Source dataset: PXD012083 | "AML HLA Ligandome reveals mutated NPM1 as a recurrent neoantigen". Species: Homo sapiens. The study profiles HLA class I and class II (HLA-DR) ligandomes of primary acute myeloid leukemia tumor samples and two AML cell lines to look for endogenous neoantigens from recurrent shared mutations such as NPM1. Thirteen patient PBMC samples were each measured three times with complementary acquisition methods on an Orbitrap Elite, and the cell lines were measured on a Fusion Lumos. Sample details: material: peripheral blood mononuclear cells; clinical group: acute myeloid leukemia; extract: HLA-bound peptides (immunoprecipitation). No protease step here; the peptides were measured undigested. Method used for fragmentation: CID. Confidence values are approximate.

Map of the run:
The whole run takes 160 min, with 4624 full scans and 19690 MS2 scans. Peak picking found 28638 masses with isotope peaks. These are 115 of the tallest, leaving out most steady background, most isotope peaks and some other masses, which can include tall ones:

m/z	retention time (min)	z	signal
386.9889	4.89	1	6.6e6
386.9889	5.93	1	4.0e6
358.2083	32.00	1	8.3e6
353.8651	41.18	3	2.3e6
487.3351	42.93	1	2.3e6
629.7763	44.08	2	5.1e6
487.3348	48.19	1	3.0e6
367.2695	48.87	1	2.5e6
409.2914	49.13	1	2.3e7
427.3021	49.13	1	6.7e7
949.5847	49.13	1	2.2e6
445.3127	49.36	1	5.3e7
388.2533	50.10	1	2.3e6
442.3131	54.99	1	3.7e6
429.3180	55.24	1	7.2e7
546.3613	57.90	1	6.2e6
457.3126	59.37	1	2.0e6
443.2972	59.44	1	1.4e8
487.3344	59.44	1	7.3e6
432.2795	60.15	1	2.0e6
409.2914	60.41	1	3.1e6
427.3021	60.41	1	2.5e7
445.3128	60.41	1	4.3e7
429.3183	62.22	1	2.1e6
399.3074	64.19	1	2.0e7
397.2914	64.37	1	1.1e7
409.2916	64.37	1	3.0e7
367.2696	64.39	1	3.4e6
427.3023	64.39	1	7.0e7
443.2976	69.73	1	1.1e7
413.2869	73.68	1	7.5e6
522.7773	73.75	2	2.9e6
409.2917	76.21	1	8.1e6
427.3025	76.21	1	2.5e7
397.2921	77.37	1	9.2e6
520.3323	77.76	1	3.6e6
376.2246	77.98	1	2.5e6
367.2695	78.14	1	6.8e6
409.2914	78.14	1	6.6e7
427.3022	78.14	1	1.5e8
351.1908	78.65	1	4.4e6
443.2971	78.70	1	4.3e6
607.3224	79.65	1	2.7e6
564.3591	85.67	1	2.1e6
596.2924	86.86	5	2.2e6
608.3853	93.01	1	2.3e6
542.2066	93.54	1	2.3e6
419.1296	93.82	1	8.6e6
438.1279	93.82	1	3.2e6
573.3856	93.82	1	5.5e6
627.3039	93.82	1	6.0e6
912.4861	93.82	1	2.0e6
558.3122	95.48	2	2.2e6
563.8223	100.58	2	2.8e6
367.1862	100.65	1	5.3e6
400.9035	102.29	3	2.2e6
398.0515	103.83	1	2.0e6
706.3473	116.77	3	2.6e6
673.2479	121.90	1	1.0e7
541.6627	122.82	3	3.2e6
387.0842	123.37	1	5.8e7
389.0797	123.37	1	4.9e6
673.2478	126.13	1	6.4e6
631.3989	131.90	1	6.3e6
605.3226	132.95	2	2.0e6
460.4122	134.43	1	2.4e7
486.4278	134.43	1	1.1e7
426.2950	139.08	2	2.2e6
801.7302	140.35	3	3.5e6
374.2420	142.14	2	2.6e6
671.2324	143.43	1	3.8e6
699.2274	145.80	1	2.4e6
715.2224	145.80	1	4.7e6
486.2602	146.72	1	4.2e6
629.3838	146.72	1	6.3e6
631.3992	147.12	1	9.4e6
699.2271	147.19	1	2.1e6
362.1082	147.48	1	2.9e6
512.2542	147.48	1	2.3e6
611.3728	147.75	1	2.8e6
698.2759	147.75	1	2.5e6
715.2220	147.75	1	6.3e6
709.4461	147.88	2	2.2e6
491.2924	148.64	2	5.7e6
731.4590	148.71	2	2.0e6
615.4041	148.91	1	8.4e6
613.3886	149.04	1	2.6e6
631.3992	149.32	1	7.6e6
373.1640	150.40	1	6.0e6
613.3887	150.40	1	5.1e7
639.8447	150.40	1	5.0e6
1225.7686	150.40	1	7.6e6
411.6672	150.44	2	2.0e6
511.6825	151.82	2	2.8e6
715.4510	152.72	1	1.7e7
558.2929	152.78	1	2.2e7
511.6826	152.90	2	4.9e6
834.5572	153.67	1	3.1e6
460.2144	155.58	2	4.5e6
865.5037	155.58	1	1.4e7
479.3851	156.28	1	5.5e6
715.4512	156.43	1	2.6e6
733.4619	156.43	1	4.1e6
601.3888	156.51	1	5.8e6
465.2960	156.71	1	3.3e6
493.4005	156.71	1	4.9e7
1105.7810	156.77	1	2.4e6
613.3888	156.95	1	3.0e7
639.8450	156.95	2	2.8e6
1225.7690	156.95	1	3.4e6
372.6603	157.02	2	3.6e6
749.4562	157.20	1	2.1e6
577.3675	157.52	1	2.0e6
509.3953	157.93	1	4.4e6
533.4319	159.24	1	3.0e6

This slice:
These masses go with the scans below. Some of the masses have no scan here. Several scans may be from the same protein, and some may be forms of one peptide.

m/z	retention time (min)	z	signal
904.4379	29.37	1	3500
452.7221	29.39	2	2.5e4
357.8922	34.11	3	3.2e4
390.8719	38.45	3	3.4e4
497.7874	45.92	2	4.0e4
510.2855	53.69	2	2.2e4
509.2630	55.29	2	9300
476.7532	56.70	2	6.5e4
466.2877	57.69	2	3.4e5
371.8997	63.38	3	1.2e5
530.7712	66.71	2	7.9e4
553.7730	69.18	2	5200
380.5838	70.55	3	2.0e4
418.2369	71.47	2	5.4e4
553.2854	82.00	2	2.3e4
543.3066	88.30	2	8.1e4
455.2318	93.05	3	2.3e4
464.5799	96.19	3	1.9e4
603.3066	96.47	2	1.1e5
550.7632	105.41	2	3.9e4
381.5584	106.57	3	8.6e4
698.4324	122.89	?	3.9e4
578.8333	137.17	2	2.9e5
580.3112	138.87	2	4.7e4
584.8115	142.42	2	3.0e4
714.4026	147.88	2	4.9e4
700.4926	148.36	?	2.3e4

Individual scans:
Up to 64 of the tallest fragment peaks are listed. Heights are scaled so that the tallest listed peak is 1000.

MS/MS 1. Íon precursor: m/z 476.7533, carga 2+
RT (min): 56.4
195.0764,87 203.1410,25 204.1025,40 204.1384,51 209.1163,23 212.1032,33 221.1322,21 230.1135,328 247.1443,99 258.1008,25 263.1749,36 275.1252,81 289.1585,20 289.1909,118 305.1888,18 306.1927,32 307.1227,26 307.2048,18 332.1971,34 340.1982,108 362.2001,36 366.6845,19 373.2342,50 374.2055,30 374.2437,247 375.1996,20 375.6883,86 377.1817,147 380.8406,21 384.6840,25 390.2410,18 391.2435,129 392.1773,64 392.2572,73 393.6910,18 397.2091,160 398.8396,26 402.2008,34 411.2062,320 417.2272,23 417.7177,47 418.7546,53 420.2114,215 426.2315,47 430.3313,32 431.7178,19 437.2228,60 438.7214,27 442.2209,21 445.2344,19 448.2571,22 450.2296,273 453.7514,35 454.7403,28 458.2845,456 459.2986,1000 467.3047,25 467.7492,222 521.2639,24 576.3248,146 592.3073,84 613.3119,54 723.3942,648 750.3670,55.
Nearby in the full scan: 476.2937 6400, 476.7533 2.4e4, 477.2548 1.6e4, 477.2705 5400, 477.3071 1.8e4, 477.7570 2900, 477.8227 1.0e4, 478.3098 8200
Match: TQFVHHAL [0.99]
From: Ras GTPase-activating protein 1 (RASA1, P20936)
Peak identities: 203.1410 y2, 212.1032 b2-18, 230.1135 b2, 340.1982 y3, 362.2001 y6(2+), 366.6845 b6-18(2+), 375.1996 internal QFV, 375.6883 b6(2+), 377.1817 b3, 402.2008 b7-18(2+), 411.2062 b7(2+), 417.7177 y7-17(2+), 426.2315 y7(2+), 445.2344 internal VHHA, 467.7492 precursor-18(2+), 521.2639 internal FVHH, 576.3248 y5, 613.3119 b5, 723.3942 y6, 750.3670 b6

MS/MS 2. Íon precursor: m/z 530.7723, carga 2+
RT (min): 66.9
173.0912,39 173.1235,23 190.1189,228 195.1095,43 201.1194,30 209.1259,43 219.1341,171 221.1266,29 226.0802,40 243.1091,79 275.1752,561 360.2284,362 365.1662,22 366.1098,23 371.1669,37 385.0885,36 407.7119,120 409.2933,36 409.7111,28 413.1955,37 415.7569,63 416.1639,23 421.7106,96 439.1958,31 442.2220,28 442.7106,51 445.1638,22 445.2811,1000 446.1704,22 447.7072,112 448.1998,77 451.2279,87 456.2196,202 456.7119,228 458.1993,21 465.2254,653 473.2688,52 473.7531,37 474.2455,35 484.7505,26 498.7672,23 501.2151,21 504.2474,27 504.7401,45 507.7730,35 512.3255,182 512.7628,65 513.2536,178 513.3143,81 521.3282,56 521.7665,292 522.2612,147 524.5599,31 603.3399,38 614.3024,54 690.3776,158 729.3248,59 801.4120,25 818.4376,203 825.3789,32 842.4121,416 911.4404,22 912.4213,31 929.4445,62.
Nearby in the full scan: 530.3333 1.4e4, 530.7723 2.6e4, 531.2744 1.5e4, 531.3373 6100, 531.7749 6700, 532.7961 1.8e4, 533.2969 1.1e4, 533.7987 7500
Match: NQQSRDLSL [0.99]
From: E3 ubiquitin-protein ligase UBR5 (UBR5, O95071)
Peak identities: 219.1341 y2, 226.0802 b2-17, 243.1091 b2, 365.1662 b6(2+), 371.1669 b3, 413.1955 b7-17(2+), 421.7106 b7(2+), 456.2196 b8-18(2+), 456.7119 b8-17(2+), 458.1993 b4, 465.2254 b8(2+), 473.7531 y8(2+), 521.7665 precursor-18(2+), 522.2612 precursor-17(2+), 614.3024 b5, 690.3776 y6, 729.3248 b6, 801.4120 y7-17, 818.4376 y7, 825.3789 b7-17, 842.4121 b7, 911.4404 b8-18, 912.4213 b8-17, 929.4445 b8

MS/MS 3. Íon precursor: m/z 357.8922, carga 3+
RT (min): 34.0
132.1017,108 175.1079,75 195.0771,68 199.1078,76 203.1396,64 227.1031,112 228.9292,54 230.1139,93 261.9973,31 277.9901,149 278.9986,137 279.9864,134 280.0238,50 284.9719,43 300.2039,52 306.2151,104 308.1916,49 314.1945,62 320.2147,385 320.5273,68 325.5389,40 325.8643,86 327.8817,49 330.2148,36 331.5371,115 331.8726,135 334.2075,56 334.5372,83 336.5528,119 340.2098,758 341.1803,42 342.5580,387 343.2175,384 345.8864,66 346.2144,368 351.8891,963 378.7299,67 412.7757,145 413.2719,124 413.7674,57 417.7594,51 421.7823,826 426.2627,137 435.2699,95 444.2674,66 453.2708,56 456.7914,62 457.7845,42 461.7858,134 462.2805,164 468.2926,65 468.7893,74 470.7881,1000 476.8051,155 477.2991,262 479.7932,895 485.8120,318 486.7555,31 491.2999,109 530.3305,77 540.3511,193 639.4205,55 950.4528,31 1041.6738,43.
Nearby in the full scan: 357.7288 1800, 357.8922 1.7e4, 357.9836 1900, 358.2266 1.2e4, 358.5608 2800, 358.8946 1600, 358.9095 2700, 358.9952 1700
Match: TQNKRKIAL [0.95]
From: mRNA cap guanine-N(7) methyltransferase (RNMT, O43148)
Peak identities: 132.1017 y1, 203.1396 y2, 230.1139 b2, 351.8891 precursor-18(3+), 378.7299 b6(2+), 413.2719 y7-17(2+), 421.7823 y7(2+), 426.2627 b7-18(2+), 435.2699 b7(2+), 461.7858 b8-18(2+), 470.7881 b8(2+), 477.2991 y8-17(2+), 485.8120 y8(2+)

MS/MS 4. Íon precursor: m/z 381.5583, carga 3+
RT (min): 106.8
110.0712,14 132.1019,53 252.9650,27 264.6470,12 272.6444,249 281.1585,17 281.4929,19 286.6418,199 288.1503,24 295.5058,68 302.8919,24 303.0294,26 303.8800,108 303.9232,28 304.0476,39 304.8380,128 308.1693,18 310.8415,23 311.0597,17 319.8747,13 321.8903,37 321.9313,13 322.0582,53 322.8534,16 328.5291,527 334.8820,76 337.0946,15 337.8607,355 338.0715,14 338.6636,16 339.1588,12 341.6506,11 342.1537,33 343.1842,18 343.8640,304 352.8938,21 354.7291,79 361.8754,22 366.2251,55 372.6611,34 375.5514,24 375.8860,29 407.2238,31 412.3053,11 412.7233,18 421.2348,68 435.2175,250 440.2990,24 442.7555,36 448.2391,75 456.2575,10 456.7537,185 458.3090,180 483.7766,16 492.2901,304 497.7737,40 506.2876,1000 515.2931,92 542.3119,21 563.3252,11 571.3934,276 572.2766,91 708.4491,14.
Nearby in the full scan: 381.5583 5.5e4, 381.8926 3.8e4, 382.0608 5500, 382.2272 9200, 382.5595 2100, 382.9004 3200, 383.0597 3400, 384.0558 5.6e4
Match: RMFHIRAVI [0.99]
From: HLA class II histocompatibility antigen, DP alpha 1 chain (HLA-DPA1, P20036)
Peak identities: 110.0712 immonium H, 132.1019 y1, 286.6418 b4(2+), 288.1503 b2, 343.1842 b5(2+), 354.7291 y6(2+), 375.5514 precursor-18(3+), 375.8860 precursor-17(3+), 407.2238 a3, 412.7233 b6-17(2+), 421.2348 b6(2+), 435.2175 b3, 440.2990 y4-18, 448.2391 b7-17(2+), 456.7537 b7(2+), 458.3090 y4, 497.7737 b8-17(2+), 506.2876 b8(2+), 571.3934 y5, 572.2766 b4, 708.4491 y6

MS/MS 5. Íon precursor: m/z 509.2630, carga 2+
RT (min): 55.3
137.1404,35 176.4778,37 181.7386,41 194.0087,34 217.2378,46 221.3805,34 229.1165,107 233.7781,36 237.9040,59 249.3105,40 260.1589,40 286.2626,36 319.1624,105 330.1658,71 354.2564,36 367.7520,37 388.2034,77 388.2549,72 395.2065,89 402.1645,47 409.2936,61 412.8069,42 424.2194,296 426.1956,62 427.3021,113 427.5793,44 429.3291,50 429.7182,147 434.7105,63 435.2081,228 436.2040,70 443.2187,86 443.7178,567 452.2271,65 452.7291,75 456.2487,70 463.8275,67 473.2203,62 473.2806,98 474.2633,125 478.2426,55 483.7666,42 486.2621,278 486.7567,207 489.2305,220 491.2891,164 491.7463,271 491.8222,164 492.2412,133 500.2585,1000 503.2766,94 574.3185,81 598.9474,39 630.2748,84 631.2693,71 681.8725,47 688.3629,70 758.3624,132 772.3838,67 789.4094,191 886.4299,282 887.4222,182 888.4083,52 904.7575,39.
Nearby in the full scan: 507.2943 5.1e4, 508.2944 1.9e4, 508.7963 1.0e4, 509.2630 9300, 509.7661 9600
Match: LDTNADKQL [0.99]
From: Protein S100-A9 (S100A9, P06702)
Peak identities: 229.1165 b2, 260.1589 y2, 330.1658 b3, 388.2549 y3, 395.2065 y7(2+), 402.1645 internal DTNA, 426.1956 b4-18, 434.7105 b8-18(2+), 435.2081 b8-17(2+), 443.7178 b8(2+), 452.7291 y8(2+), 486.2621 y4-17, 500.2585 precursor-18(2+), 503.2766 y4, 574.3185 y5, 630.2748 b6, 688.3629 y6, 758.3624 b7, 772.3838 y7-17, 789.4094 y7, 886.4299 b8, 887.4222 y8-17

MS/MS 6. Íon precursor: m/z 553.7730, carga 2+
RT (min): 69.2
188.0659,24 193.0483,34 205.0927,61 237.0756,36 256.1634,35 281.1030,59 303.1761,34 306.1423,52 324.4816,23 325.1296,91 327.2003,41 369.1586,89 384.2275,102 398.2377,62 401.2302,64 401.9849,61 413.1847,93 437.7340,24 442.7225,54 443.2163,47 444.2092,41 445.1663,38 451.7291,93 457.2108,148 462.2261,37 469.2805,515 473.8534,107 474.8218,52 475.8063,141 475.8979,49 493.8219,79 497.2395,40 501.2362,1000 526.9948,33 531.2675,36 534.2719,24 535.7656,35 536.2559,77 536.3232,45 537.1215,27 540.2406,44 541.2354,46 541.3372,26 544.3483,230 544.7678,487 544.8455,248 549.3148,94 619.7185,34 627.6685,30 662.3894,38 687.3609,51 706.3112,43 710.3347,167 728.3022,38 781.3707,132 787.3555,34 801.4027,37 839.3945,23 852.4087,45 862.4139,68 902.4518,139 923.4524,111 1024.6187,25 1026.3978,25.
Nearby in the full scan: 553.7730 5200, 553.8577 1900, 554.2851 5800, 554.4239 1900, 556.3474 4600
Match: IMRTGQNTW [0.99]
From: Protein-L-isoaspartate O-methyltransferase domain-containing protein 1 (PCMTD1, Q96MG8)
Peak identities: 306.1423 y2, 401.2302 b3, 442.7225 b8-18(2+), 443.2163 b8-17(2+), 451.7291 b8(2+), 544.7678 precursor-18(2+), 687.3609 b6, 706.3112 y6, 801.4027 b7, 862.4139 y7, 902.4518 b8

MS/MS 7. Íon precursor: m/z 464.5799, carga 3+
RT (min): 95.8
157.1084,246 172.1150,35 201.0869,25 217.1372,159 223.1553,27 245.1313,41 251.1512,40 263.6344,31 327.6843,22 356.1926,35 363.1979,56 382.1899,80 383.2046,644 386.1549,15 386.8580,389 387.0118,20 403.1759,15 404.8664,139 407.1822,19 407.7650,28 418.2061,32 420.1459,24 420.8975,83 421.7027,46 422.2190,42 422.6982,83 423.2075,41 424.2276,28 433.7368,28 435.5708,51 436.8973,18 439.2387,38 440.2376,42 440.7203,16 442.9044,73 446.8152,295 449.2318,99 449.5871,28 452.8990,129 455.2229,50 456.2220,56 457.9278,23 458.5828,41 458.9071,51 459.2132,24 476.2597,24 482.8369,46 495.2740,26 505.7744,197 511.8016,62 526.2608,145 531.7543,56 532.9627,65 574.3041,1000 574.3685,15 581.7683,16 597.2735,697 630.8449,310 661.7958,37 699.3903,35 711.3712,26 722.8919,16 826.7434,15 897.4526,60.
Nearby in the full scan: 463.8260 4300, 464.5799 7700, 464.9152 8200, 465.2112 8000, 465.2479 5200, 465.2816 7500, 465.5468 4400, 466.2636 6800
Match: MLHIWGKYTRS [0.99]
From: Protein transport protein Sec61 subunit beta (SEC61B, P60468)
Peak identities: 217.1372 a2, 245.1313 b2, 263.6344 y4(2+), 327.6843 y5(2+), 356.1926 y6(2+), 363.1979 y3, 382.1899 b3, 383.2046 y9(3+), 420.8975 y10(3+), 433.7368 b7(2+), 440.7203 y7-17(2+), 449.2318 y7(2+), 458.9071 precursor-17(3+), 495.2740 b4, 505.7744 y8(2+), 526.2608 y4, 574.3041 y9(2+), 630.8449 y10(2+), 711.3712 y6, 897.4526 y7

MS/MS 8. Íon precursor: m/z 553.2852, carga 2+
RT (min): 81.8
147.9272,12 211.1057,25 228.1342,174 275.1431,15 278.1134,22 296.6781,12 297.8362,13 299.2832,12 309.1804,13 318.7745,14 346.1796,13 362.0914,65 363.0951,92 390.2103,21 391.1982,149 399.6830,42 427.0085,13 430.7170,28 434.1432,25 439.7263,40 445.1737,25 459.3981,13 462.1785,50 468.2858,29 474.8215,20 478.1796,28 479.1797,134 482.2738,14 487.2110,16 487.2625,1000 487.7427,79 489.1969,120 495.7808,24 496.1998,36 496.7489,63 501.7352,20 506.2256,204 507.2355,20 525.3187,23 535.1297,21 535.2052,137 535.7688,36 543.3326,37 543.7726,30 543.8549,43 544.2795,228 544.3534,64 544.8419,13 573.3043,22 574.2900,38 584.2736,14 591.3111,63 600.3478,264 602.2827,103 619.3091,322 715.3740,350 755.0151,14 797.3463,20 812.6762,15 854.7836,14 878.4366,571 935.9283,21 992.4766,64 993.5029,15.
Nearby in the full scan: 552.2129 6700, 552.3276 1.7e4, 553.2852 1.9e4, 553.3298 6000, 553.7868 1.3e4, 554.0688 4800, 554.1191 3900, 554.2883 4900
Match: INYDLPTNR [0.99]
From: Eukaryotic initiation factor 4A-I (EIF4A1, P60842) (or a close relative)
Peak identities: 211.1057 b2-17, 228.1342 b2, 278.1134 internal NY, 390.2103 y3, 391.1982 b3, 430.7170 y7-18(2+), 439.7263 y7(2+), 487.2625 y4, 487.7427 y8-18(2+), 489.1969 b4-17, 496.7489 y8(2+), 506.2256 b4, 544.2795 precursor-18(2+), 591.3111 a5, 600.3478 y5, 602.2827 b5-17, 619.3091 b5, 715.3740 y6, 878.4366 y7, 992.4766 y8

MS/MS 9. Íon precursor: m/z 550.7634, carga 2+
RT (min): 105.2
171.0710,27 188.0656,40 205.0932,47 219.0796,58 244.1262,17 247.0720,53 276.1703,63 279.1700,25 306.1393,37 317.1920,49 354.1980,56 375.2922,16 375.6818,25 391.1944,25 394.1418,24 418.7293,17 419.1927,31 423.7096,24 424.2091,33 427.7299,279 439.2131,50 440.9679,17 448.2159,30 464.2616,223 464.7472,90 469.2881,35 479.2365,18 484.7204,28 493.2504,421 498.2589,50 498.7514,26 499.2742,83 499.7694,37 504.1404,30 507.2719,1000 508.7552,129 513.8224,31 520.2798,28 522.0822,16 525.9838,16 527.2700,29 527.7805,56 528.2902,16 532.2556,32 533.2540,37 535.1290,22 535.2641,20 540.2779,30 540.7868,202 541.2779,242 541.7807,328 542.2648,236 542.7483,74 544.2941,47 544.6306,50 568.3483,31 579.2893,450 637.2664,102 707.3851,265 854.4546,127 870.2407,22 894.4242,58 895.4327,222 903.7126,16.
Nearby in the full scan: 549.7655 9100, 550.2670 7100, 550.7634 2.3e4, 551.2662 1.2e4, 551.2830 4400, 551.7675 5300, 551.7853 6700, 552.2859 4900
Match: DMFKDFAAR [0.99]
From: Liprin-beta-1 (PPFIBP1, Q86W92)
Peak identities: 219.0796 a2, 247.0720 b2, 317.1920 y3, 354.1980 y6(2+), 394.1418 b3, 418.7293 y7-18(2+), 427.7299 y7(2+), 464.2616 y4, 493.2504 y8(2+), 579.2893 y5, 637.2664 b5, 707.3851 y6, 854.4546 y7

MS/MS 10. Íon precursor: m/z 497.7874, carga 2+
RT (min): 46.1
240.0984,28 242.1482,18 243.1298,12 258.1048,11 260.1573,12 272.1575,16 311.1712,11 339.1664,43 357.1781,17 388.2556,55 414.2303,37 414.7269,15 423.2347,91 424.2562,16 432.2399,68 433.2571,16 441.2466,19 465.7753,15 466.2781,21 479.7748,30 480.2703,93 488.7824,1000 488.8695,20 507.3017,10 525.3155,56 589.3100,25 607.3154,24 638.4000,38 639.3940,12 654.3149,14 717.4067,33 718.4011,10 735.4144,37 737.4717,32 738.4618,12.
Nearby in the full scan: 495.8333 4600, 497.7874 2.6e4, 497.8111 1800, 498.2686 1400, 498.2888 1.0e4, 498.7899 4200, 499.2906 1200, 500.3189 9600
Match: EQVLHKQL [0.99]
From: BRISC complex subunit Abraxas 2 (ABRAXAS2, Q15018)
Peak identities: 240.0984 b2-18, 242.1482 y2-18, 243.1298 y2-17, 258.1048 b2, 260.1573 y2, 339.1664 b3-18, 357.1781 b3, 388.2556 y3, 423.2347 b7-18(2+), 432.2399 b7(2+), 488.7824 precursor-18(2+), 507.3017 y4-18, 525.3155 y4, 589.3100 b5-18, 607.3154 b5, 638.4000 y5, 717.4067 b6-18, 718.4011 b6-17, 735.4144 b6, 737.4717 y6

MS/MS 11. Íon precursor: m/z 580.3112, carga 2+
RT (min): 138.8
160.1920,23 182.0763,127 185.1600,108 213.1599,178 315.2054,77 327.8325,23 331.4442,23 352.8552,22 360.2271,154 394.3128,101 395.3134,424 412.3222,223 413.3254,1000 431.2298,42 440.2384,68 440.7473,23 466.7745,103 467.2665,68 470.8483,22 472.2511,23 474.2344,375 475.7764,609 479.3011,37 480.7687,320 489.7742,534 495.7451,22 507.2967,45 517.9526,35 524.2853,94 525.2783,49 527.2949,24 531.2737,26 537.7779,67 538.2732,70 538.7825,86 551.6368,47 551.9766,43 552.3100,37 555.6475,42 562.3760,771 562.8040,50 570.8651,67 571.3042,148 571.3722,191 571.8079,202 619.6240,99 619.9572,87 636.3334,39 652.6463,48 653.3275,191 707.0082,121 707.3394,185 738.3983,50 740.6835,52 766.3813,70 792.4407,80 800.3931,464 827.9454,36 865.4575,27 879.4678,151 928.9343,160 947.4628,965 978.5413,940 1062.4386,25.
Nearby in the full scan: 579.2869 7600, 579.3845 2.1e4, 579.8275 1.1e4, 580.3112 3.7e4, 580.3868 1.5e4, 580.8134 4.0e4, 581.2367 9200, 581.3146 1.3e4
Match: VLFFERSVY [0.99]
From: Deoxycytidine kinase (DCK, P27707)
Peak identities: 213.1599 b2, 360.2271 b3, 431.2298 b7-18(2+), 440.2384 b7(2+), 472.2511 internal ERSV, 474.2344 y7(2+), 479.3011 a4, 480.7687 b8-18(2+), 489.7742 b8(2+), 507.2967 b4, 524.2853 y4, 571.3042 precursor-18(2+), 571.8079 precursor-18(2+) M+1, 636.3334 b5, 653.3275 y5, 792.4407 b6, 800.3931 y6, 879.4678 b7, 947.4628 y7, 978.5413 b8

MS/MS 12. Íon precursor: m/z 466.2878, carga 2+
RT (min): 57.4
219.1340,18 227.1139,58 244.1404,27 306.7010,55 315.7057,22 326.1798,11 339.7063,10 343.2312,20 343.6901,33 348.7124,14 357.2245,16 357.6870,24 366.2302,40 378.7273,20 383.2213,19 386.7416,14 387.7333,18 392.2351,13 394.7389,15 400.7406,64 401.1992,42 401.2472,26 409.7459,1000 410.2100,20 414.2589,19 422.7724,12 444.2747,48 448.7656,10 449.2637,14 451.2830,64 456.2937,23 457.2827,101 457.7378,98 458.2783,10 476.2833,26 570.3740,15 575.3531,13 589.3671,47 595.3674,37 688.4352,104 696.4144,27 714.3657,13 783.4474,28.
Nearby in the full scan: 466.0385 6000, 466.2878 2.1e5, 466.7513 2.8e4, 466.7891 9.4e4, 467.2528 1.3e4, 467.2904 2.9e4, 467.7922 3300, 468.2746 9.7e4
Match: SRVLRTSL [0.99]
From: Negative elongation factor C/D (NELFCD, Q8IXH7)
Peak identities: 219.1340 y2, 227.1139 b2-17, 244.1404 b2, 306.7010 b5(2+), 326.1798 b3-17, 348.7124 b6-17(2+), 357.2245 b6(2+), 400.7406 b7(2+), 414.2589 y7-17(2+), 422.7724 y7(2+), 456.2937 b4, 457.2827 precursor-18(2+), 476.2833 y4, 589.3671 y5, 595.3674 b5-17, 688.4352 y6, 696.4144 b6-17, 783.4474 b7-17

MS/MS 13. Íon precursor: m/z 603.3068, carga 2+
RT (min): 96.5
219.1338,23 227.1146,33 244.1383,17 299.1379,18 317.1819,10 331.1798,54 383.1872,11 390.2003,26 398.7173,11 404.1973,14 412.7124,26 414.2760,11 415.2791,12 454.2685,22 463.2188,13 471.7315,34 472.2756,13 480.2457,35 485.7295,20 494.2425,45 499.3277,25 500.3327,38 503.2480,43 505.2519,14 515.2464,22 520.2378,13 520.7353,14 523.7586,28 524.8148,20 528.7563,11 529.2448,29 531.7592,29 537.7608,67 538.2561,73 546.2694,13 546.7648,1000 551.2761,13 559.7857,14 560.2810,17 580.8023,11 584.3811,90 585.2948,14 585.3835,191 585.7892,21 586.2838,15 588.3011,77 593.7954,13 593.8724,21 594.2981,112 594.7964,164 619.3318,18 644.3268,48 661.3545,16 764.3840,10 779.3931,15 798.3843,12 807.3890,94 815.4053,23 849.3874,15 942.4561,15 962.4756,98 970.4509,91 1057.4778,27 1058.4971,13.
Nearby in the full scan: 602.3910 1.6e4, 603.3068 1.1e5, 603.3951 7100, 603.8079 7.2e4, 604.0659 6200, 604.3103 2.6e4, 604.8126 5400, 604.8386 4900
Match: SRFNRYYSL [0.99]
From: Nucleolar pre-ribosomal-associated protein 1 (URB1, O60287)
Peak identities: 219.1338 y2, 227.1146 b2-17, 244.1383 b2, 331.1798 b5(2+), 404.1973 b6-17(2+), 412.7124 b6(2+), 485.7295 b7-17(2+), 494.2425 b7(2+), 505.2519 b4, 528.7563 b8-18(2+), 529.2448 b8-17(2+), 537.7608 b8(2+), 551.2761 y8-17(2+), 559.7857 y8(2+), 594.2981 precursor-18(2+), 594.7964 precursor-17(2+), 644.3268 b5-17, 661.3545 b5, 798.3843 y6-17, 807.3890 b6-17, 815.4053 y6, 962.4756 y7, 970.4509 b7-17, 1057.4778 b8-17

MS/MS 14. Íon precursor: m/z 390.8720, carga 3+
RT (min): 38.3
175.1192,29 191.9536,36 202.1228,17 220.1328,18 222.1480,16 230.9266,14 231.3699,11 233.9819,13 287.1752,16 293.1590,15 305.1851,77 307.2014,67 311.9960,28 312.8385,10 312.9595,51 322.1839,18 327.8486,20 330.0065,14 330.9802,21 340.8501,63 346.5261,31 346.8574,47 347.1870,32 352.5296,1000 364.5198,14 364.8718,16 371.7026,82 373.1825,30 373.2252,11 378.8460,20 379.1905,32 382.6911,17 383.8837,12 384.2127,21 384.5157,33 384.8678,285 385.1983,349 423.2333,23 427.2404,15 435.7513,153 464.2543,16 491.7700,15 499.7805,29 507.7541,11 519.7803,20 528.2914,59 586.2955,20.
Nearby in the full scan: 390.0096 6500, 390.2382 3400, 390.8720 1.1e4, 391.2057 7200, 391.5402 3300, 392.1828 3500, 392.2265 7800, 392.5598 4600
Match: DGQKRYTFR [0.99]
From: Cytokine receptor common subunit gamma (IL2RG, P31785)
Peak identities: 175.1192 y1, 293.1590 b5(2+), 322.1839 y2, 352.5296 y8(3+), 371.7026 y5(2+), 384.8678 precursor-18(3+), 385.1983 precursor-17(3+), 423.2333 y3, 427.2404 y6-17(2+), 435.7513 y6(2+), 499.7805 y7(2+), 519.7803 y8-17(2+), 528.2914 y8(2+), 586.2955 y4

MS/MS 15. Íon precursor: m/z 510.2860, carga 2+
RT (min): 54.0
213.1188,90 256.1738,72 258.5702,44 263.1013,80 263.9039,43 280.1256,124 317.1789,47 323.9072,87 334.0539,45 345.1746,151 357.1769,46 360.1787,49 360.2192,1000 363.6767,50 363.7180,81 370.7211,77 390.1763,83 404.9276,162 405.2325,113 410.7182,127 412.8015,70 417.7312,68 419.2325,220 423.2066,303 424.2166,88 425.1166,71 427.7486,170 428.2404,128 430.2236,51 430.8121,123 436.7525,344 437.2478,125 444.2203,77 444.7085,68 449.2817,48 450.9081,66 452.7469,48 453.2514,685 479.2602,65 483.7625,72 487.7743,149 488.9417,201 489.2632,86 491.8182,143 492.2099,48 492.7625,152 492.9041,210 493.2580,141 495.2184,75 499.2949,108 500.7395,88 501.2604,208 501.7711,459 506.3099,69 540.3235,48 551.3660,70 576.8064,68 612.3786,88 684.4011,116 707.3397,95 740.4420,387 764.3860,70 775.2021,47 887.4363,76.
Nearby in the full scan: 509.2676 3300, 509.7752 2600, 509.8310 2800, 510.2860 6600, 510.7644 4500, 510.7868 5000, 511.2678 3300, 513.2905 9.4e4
Match: VRKDLQNF [0.98]
From: Protein S100-A9 (S100A9, P06702)
Peak identities: 256.1738 b2, 263.1013 y2-17, 280.1256 y2, 357.1769 internal DLQ, 370.7211 b6(2+), 390.1763 y3-18, 419.2325 b7-17(2+), 427.7486 b7(2+), 499.2949 b4, 501.7711 precursor-17(2+), 612.3786 b5, 740.4420 b6, 764.3860 y6

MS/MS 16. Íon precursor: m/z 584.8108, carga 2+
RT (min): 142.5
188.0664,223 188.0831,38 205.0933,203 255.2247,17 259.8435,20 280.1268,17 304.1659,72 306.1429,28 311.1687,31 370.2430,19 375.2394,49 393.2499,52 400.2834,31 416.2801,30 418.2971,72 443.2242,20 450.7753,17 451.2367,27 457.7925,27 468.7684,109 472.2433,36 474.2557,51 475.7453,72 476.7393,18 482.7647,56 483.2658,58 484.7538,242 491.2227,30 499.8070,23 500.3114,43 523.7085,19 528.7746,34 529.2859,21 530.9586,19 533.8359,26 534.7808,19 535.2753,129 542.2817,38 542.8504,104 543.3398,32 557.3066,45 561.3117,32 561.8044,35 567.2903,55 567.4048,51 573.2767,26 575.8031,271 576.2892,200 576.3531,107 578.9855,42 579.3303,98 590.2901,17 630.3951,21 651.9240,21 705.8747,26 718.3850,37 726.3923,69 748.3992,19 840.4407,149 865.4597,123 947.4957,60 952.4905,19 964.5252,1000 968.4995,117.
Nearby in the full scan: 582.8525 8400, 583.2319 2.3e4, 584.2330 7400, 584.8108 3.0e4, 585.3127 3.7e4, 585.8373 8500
Match: VTQNFKFVW [0.99]
From: Nipped-B-like protein (NIPBL, Q6KC79)
Peak identities: 205.0933 y1, 304.1659 y2, 311.1687 b3-18, 375.2394 internal KFV, 443.2242 b4, 451.2367 y3, 474.2557 b8-17(2+), 482.7647 b8(2+), 483.2658 b8(2+) M+1, 484.7538 y7(2+), 491.2227 internal TQNF, 535.2753 y8(2+), 573.2767 b5-17, 575.8031 precursor-18(2+), 576.2892 precursor-17(2+), 579.3303 y4, 590.2901 b5, 718.3850 b6, 726.3923 y5, 840.4407 y6, 865.4597 b7, 947.4957 b8-17, 964.5252 b8, 968.4995 y7

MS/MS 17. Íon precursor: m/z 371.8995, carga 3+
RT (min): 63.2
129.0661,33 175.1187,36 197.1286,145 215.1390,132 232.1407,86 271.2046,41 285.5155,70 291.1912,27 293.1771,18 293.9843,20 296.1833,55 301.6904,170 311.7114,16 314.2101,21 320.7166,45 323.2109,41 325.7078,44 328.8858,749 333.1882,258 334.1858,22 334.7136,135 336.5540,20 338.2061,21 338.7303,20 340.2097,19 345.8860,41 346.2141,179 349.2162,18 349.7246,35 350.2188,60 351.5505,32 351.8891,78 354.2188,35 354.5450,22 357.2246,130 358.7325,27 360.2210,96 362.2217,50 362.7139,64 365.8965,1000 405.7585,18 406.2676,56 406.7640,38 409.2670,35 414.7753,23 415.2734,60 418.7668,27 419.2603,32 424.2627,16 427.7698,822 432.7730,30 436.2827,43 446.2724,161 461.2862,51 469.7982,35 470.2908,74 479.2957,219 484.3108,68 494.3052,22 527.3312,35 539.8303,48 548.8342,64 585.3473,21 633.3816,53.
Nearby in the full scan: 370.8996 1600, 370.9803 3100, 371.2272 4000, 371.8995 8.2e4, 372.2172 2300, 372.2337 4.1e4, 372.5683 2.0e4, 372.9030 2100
Match: EILRRLTGR [0.99]
From: Protein Bop (RTL10, Q7L3V2)
Peak identities: 175.1187 y1, 215.1390 a2, 232.1407 y2, 291.1912 y7(3+), 293.1771 y5-17(2+), 301.6904 y5(2+), 325.7078 b5-18(2+), 328.8858 y8(3+), 333.1882 y3, 334.7136 b5(2+), 338.2061 b3-18, 365.8965 precursor-18(3+), 427.7698 y7-17(2+), 432.7730 b7-18(2+), 436.2827 y7(2+), 446.2724 y4, 461.2862 b8-18(2+), 470.2908 b8(2+), 484.3108 y8-17(2+), 494.3052 b4-18, 585.3473 y5-17

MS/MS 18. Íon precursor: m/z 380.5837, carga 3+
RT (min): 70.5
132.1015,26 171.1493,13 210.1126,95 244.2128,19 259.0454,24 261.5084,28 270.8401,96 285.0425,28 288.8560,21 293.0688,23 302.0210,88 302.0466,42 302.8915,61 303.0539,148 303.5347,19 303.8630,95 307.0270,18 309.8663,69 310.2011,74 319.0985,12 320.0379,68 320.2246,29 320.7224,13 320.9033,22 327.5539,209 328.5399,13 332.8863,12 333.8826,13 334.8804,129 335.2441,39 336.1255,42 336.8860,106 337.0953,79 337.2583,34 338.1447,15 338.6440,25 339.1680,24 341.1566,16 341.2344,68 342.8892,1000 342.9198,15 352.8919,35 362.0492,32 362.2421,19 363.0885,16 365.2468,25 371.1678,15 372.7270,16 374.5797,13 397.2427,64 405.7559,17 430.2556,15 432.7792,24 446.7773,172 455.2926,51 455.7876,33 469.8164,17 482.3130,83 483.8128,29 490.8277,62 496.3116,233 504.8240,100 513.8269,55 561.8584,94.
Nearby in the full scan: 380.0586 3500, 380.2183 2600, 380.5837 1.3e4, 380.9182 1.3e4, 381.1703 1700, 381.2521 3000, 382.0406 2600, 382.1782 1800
Match: VRRLREVVL [0.50]; or LDRRLRVVL [0.45]
From: Tripartite motif-containing protein 6 (TRIM6, Q9C030), if the peptide is right
Peak identities for the leading candidate: 132.1015 y1, 341.2344 b5(2+), 374.5797 precursor-18(3+), 397.2427 b6-17(2+), 405.7559 b6(2+), 446.7773 b7-17(2+), 455.2926 b7(2+), 496.3116 b8-17(2+), 504.8240 b8(2+)

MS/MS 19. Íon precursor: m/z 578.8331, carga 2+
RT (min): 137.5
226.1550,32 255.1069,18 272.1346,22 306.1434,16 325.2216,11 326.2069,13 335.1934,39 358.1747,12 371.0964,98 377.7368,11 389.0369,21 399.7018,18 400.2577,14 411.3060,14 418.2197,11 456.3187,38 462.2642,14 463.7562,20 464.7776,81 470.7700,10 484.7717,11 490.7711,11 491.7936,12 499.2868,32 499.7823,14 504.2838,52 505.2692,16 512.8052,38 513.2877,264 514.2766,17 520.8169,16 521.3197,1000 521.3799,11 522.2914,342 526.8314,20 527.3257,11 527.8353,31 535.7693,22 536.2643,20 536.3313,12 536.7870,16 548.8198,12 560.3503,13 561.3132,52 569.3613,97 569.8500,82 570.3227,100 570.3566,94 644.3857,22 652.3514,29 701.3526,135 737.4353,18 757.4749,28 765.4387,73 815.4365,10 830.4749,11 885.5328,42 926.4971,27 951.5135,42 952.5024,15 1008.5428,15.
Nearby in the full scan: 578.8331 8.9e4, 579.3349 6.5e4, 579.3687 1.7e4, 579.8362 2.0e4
Match: DRQIRLWGL [0.99]
From: SUMO-activating enzyme subunit 1 (SAE1, Q9UBE0)
Peak identities: 255.1069 b2-17, 272.1346 b2, 335.1934 b5(2+), 484.7717 b7(2+), 504.2838 b8-18(2+), 512.8052 y8-17(2+), 513.2877 b4, 521.3197 y8(2+), 570.3227 precursor-17(2+), 644.3857 y5, 652.3514 b5-17, 757.4749 y6, 765.4387 b6-17, 885.5328 y7, 951.5135 b7-17, 1008.5428 b8-17

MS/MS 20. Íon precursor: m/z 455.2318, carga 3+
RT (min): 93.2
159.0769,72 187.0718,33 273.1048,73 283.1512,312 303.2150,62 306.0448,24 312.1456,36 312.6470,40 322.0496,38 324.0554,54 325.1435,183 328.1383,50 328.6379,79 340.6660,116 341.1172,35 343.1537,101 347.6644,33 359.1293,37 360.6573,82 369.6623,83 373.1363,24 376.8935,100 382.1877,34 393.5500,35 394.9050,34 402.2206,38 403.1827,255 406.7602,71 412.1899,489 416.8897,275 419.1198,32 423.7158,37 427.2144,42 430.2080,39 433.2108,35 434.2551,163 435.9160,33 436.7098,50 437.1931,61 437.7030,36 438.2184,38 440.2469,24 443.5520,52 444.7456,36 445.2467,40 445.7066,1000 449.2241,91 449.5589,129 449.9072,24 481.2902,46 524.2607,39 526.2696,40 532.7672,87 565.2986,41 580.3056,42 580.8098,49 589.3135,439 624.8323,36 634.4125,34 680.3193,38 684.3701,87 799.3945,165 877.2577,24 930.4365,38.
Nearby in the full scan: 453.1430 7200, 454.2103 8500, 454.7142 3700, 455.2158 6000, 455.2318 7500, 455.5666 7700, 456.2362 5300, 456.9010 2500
Match: DALRVEDMMKR [0.99]
From: Superkiller complex protein 2 (SKIC2, Q15477)
Peak identities: 159.0769 a2, 187.0718 b2, 283.1512 y4(2+), 303.2150 y2, 340.6660 y5(2+), 416.8897 y10(3+), 434.2551 y3, 449.2241 precursor-18(3+), 449.5589 precursor-17(3+), 524.2607 y8-17(2+), 532.7672 y8(2+), 565.2986 y4, 580.3056 y9-18(2+), 580.8098 y9-18(2+) M+1, 589.3135 y9(2+), 624.8323 y10(2+), 680.3193 y5, 684.3701 b6, 799.3945 b7, 930.4365 b8

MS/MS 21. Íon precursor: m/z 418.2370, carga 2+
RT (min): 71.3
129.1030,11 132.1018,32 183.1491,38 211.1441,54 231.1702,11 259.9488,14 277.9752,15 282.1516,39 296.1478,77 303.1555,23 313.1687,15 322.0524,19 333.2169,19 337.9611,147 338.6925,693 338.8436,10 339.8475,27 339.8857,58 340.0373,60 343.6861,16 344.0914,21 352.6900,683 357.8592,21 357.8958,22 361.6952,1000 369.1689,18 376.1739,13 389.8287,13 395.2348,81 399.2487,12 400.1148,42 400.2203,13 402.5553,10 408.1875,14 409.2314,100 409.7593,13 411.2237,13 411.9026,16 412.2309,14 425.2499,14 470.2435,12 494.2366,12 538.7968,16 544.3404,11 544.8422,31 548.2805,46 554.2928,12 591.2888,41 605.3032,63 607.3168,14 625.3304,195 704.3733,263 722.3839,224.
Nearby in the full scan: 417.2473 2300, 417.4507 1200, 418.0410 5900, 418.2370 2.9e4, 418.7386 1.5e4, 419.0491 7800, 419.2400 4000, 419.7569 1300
Match: LPAEHGVL [0.95]
From: Cyclic AMP-responsive element-binding protein 3 (CREB3, O43889)
Peak identities: 132.1018 y1, 183.1491 a2, 211.1441 b2, 231.1702 y2, 303.1555 b6(2+), 313.1687 y6(2+), 343.6861 b7-18(2+), 352.6900 b7(2+), 361.6952 y7(2+), 409.2314 precursor-18(2+), 411.2237 b4, 425.2499 y4, 548.2805 b5, 554.2928 y5, 591.2888 internal PAEHGV, 605.3032 b6, 607.3168 y6-18, 625.3304 y6, 704.3733 b7, 722.3839 y7

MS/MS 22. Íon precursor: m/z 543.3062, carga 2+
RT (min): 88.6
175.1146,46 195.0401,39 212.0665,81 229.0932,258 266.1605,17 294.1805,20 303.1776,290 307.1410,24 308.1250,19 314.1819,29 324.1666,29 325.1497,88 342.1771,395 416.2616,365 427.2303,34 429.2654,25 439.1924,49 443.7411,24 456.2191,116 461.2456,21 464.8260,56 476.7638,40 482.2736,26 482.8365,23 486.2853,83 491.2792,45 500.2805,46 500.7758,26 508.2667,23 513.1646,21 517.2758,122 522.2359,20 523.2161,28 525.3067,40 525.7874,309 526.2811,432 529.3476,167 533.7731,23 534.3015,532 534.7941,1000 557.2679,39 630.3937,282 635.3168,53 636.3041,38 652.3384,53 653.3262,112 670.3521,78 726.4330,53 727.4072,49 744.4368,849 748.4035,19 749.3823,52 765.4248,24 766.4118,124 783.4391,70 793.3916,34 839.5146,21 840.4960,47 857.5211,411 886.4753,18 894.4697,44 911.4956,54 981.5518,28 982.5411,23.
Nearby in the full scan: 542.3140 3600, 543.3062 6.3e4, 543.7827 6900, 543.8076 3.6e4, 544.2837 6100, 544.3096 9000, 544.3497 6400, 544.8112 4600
Match: NNLNTLIQR [0.99]
From: HLA class II histocompatibility antigen, DP alpha 1 chain (HLA-DPA1, P20036)
Peak identities: 212.0665 b2-17, 229.0932 b2, 303.1776 y2, 314.1819 a3, 324.1666 b3-18, 325.1497 b3-17, 342.1771 b3, 416.2616 y3, 429.2654 y7(2+), 439.1924 b4-17, 456.2191 b4, 486.2853 y8(2+), 529.3476 y4, 534.3015 precursor-18(2+), 534.7941 precursor-17(2+), 557.2679 b5, 630.3937 y5, 652.3384 b6-18, 653.3262 b6-17, 670.3521 b6, 726.4330 y6-18, 727.4072 y6-17, 744.4368 y6, 765.4248 b7-18, 766.4118 b7-17, 783.4391 b7, 839.5146 y7-18, 840.4960 y7-17, 857.5211 y7, 894.4697 b8-17, 911.4956 b8

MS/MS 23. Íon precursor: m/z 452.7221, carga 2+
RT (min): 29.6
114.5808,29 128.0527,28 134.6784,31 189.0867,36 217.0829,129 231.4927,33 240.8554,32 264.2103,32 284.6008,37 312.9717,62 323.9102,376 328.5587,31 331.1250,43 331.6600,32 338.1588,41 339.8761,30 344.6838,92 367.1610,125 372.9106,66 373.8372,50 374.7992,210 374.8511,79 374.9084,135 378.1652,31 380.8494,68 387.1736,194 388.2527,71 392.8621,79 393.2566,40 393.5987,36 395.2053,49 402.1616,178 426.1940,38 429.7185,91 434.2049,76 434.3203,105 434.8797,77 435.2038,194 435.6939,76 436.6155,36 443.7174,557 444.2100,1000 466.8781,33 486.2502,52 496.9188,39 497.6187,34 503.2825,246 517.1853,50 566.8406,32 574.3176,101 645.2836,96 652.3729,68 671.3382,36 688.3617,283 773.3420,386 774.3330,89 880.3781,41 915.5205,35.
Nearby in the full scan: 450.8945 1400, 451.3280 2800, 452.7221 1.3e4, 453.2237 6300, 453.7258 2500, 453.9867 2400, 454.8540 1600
Compared with scan 5, this peptide measures about 113.08 Da lighter. Recurring here: scan 5's y3, y4, y5, y6 and y7(2+). Moved by the same mass, divided by the ion's charge: scan 5's b3 to 217.0829 (b2 here), b6 to 517.1853 (b5 here), b7 to 645.2836 (b6 here), b8 to 773.3420 (b7 here), b8(2+) to 387.1736 (b7(2+) here).
Match: DTNADKQL [0.99]
From: Protein S100-A9 (S100A9, P06702)
Peak identities: 189.0867 a2, 217.0829 b2, 331.1250 b3, 344.6838 y6(2+), 378.1652 b7-18(2+), 387.1736 b7(2+), 388.2527 y3, 395.2053 y7(2+), 402.1616 b4, 443.7174 precursor-18(2+), 444.2100 precursor-17(2+), 486.2502 y4-17, 503.2825 y4, 517.1853 b5, 574.3176 y5, 645.2836 b6, 671.3382 y6-17, 688.3617 y6, 773.3420 b7

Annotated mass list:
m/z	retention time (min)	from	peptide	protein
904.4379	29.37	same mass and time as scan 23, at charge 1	DTNADKQL	S100A9
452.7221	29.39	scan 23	DTNADKQL	S100A9
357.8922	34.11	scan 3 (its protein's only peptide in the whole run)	TQNKRKIAL	RNMT (rests on one peptide)
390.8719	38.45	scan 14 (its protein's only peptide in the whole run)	DGQKRYTFR	IL2RG (rests on one peptide)
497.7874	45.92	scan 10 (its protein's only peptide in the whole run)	EQVLHKQL	ABRAXAS2 (rests on one peptide)
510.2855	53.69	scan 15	VRKDLQNF	S100A9
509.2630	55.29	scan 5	LDTNADKQL	S100A9
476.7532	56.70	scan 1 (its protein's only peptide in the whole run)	TQFVHHAL	RASA1 (rests on one peptide)
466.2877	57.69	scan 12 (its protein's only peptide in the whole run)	SRVLRTSL	NELFCD (rests on one peptide)
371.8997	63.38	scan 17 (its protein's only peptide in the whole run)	EILRRLTGR	RTL10 (rests on one peptide)
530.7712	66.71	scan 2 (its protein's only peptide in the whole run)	NQQSRDLSL	UBR5 (rests on one peptide)
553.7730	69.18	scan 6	IMRTGQNTW	PCMTD1
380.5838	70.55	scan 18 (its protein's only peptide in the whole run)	VRRLREVVL (uncertain)	TRIM6, if the peptide is right (rests on one peptide)
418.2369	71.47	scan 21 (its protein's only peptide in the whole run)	LPAEHGVL	CREB3 (rests on one peptide)
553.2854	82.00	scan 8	INYDLPTNR	EIF4A1 (or a close relative)
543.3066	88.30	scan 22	NNLNTLIQR	HLA-DPA1
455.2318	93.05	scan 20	DALRVEDMMKR	SKIC2
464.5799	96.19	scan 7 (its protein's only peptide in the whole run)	MLHIWGKYTRS	SEC61B (rests on one peptide)
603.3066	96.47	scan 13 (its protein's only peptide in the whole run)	SRFNRYYSL	URB1 (rests on one peptide)
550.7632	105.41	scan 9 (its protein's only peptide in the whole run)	DMFKDFAAR	PPFIBP1 (rests on one peptide)
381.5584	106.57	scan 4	RMFHIRAVI	HLA-DPA1
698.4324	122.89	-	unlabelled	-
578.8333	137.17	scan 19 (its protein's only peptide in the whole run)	DRQIRLWGL	SAE1 (rests on one peptide)
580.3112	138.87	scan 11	VLFFERSVY	DCK
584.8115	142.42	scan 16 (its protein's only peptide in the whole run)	VTQNFKFVW	NIPBL (rests on one peptide)
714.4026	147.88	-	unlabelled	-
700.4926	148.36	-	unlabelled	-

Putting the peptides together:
- Scans 4 and 22: 2 peptides of HLA class II histocompatibility antigen, DP alpha 1 chain (HLA-DPA1, P20036). These scans cover residues 6-14 and 99-107 of its 260 residues.
- Scans 5, 15 and 23: 3 peptides of Protein S100-A9 (S100A9, P06702). These scans cover residues 41-48 and 66-74 of its 114 residues.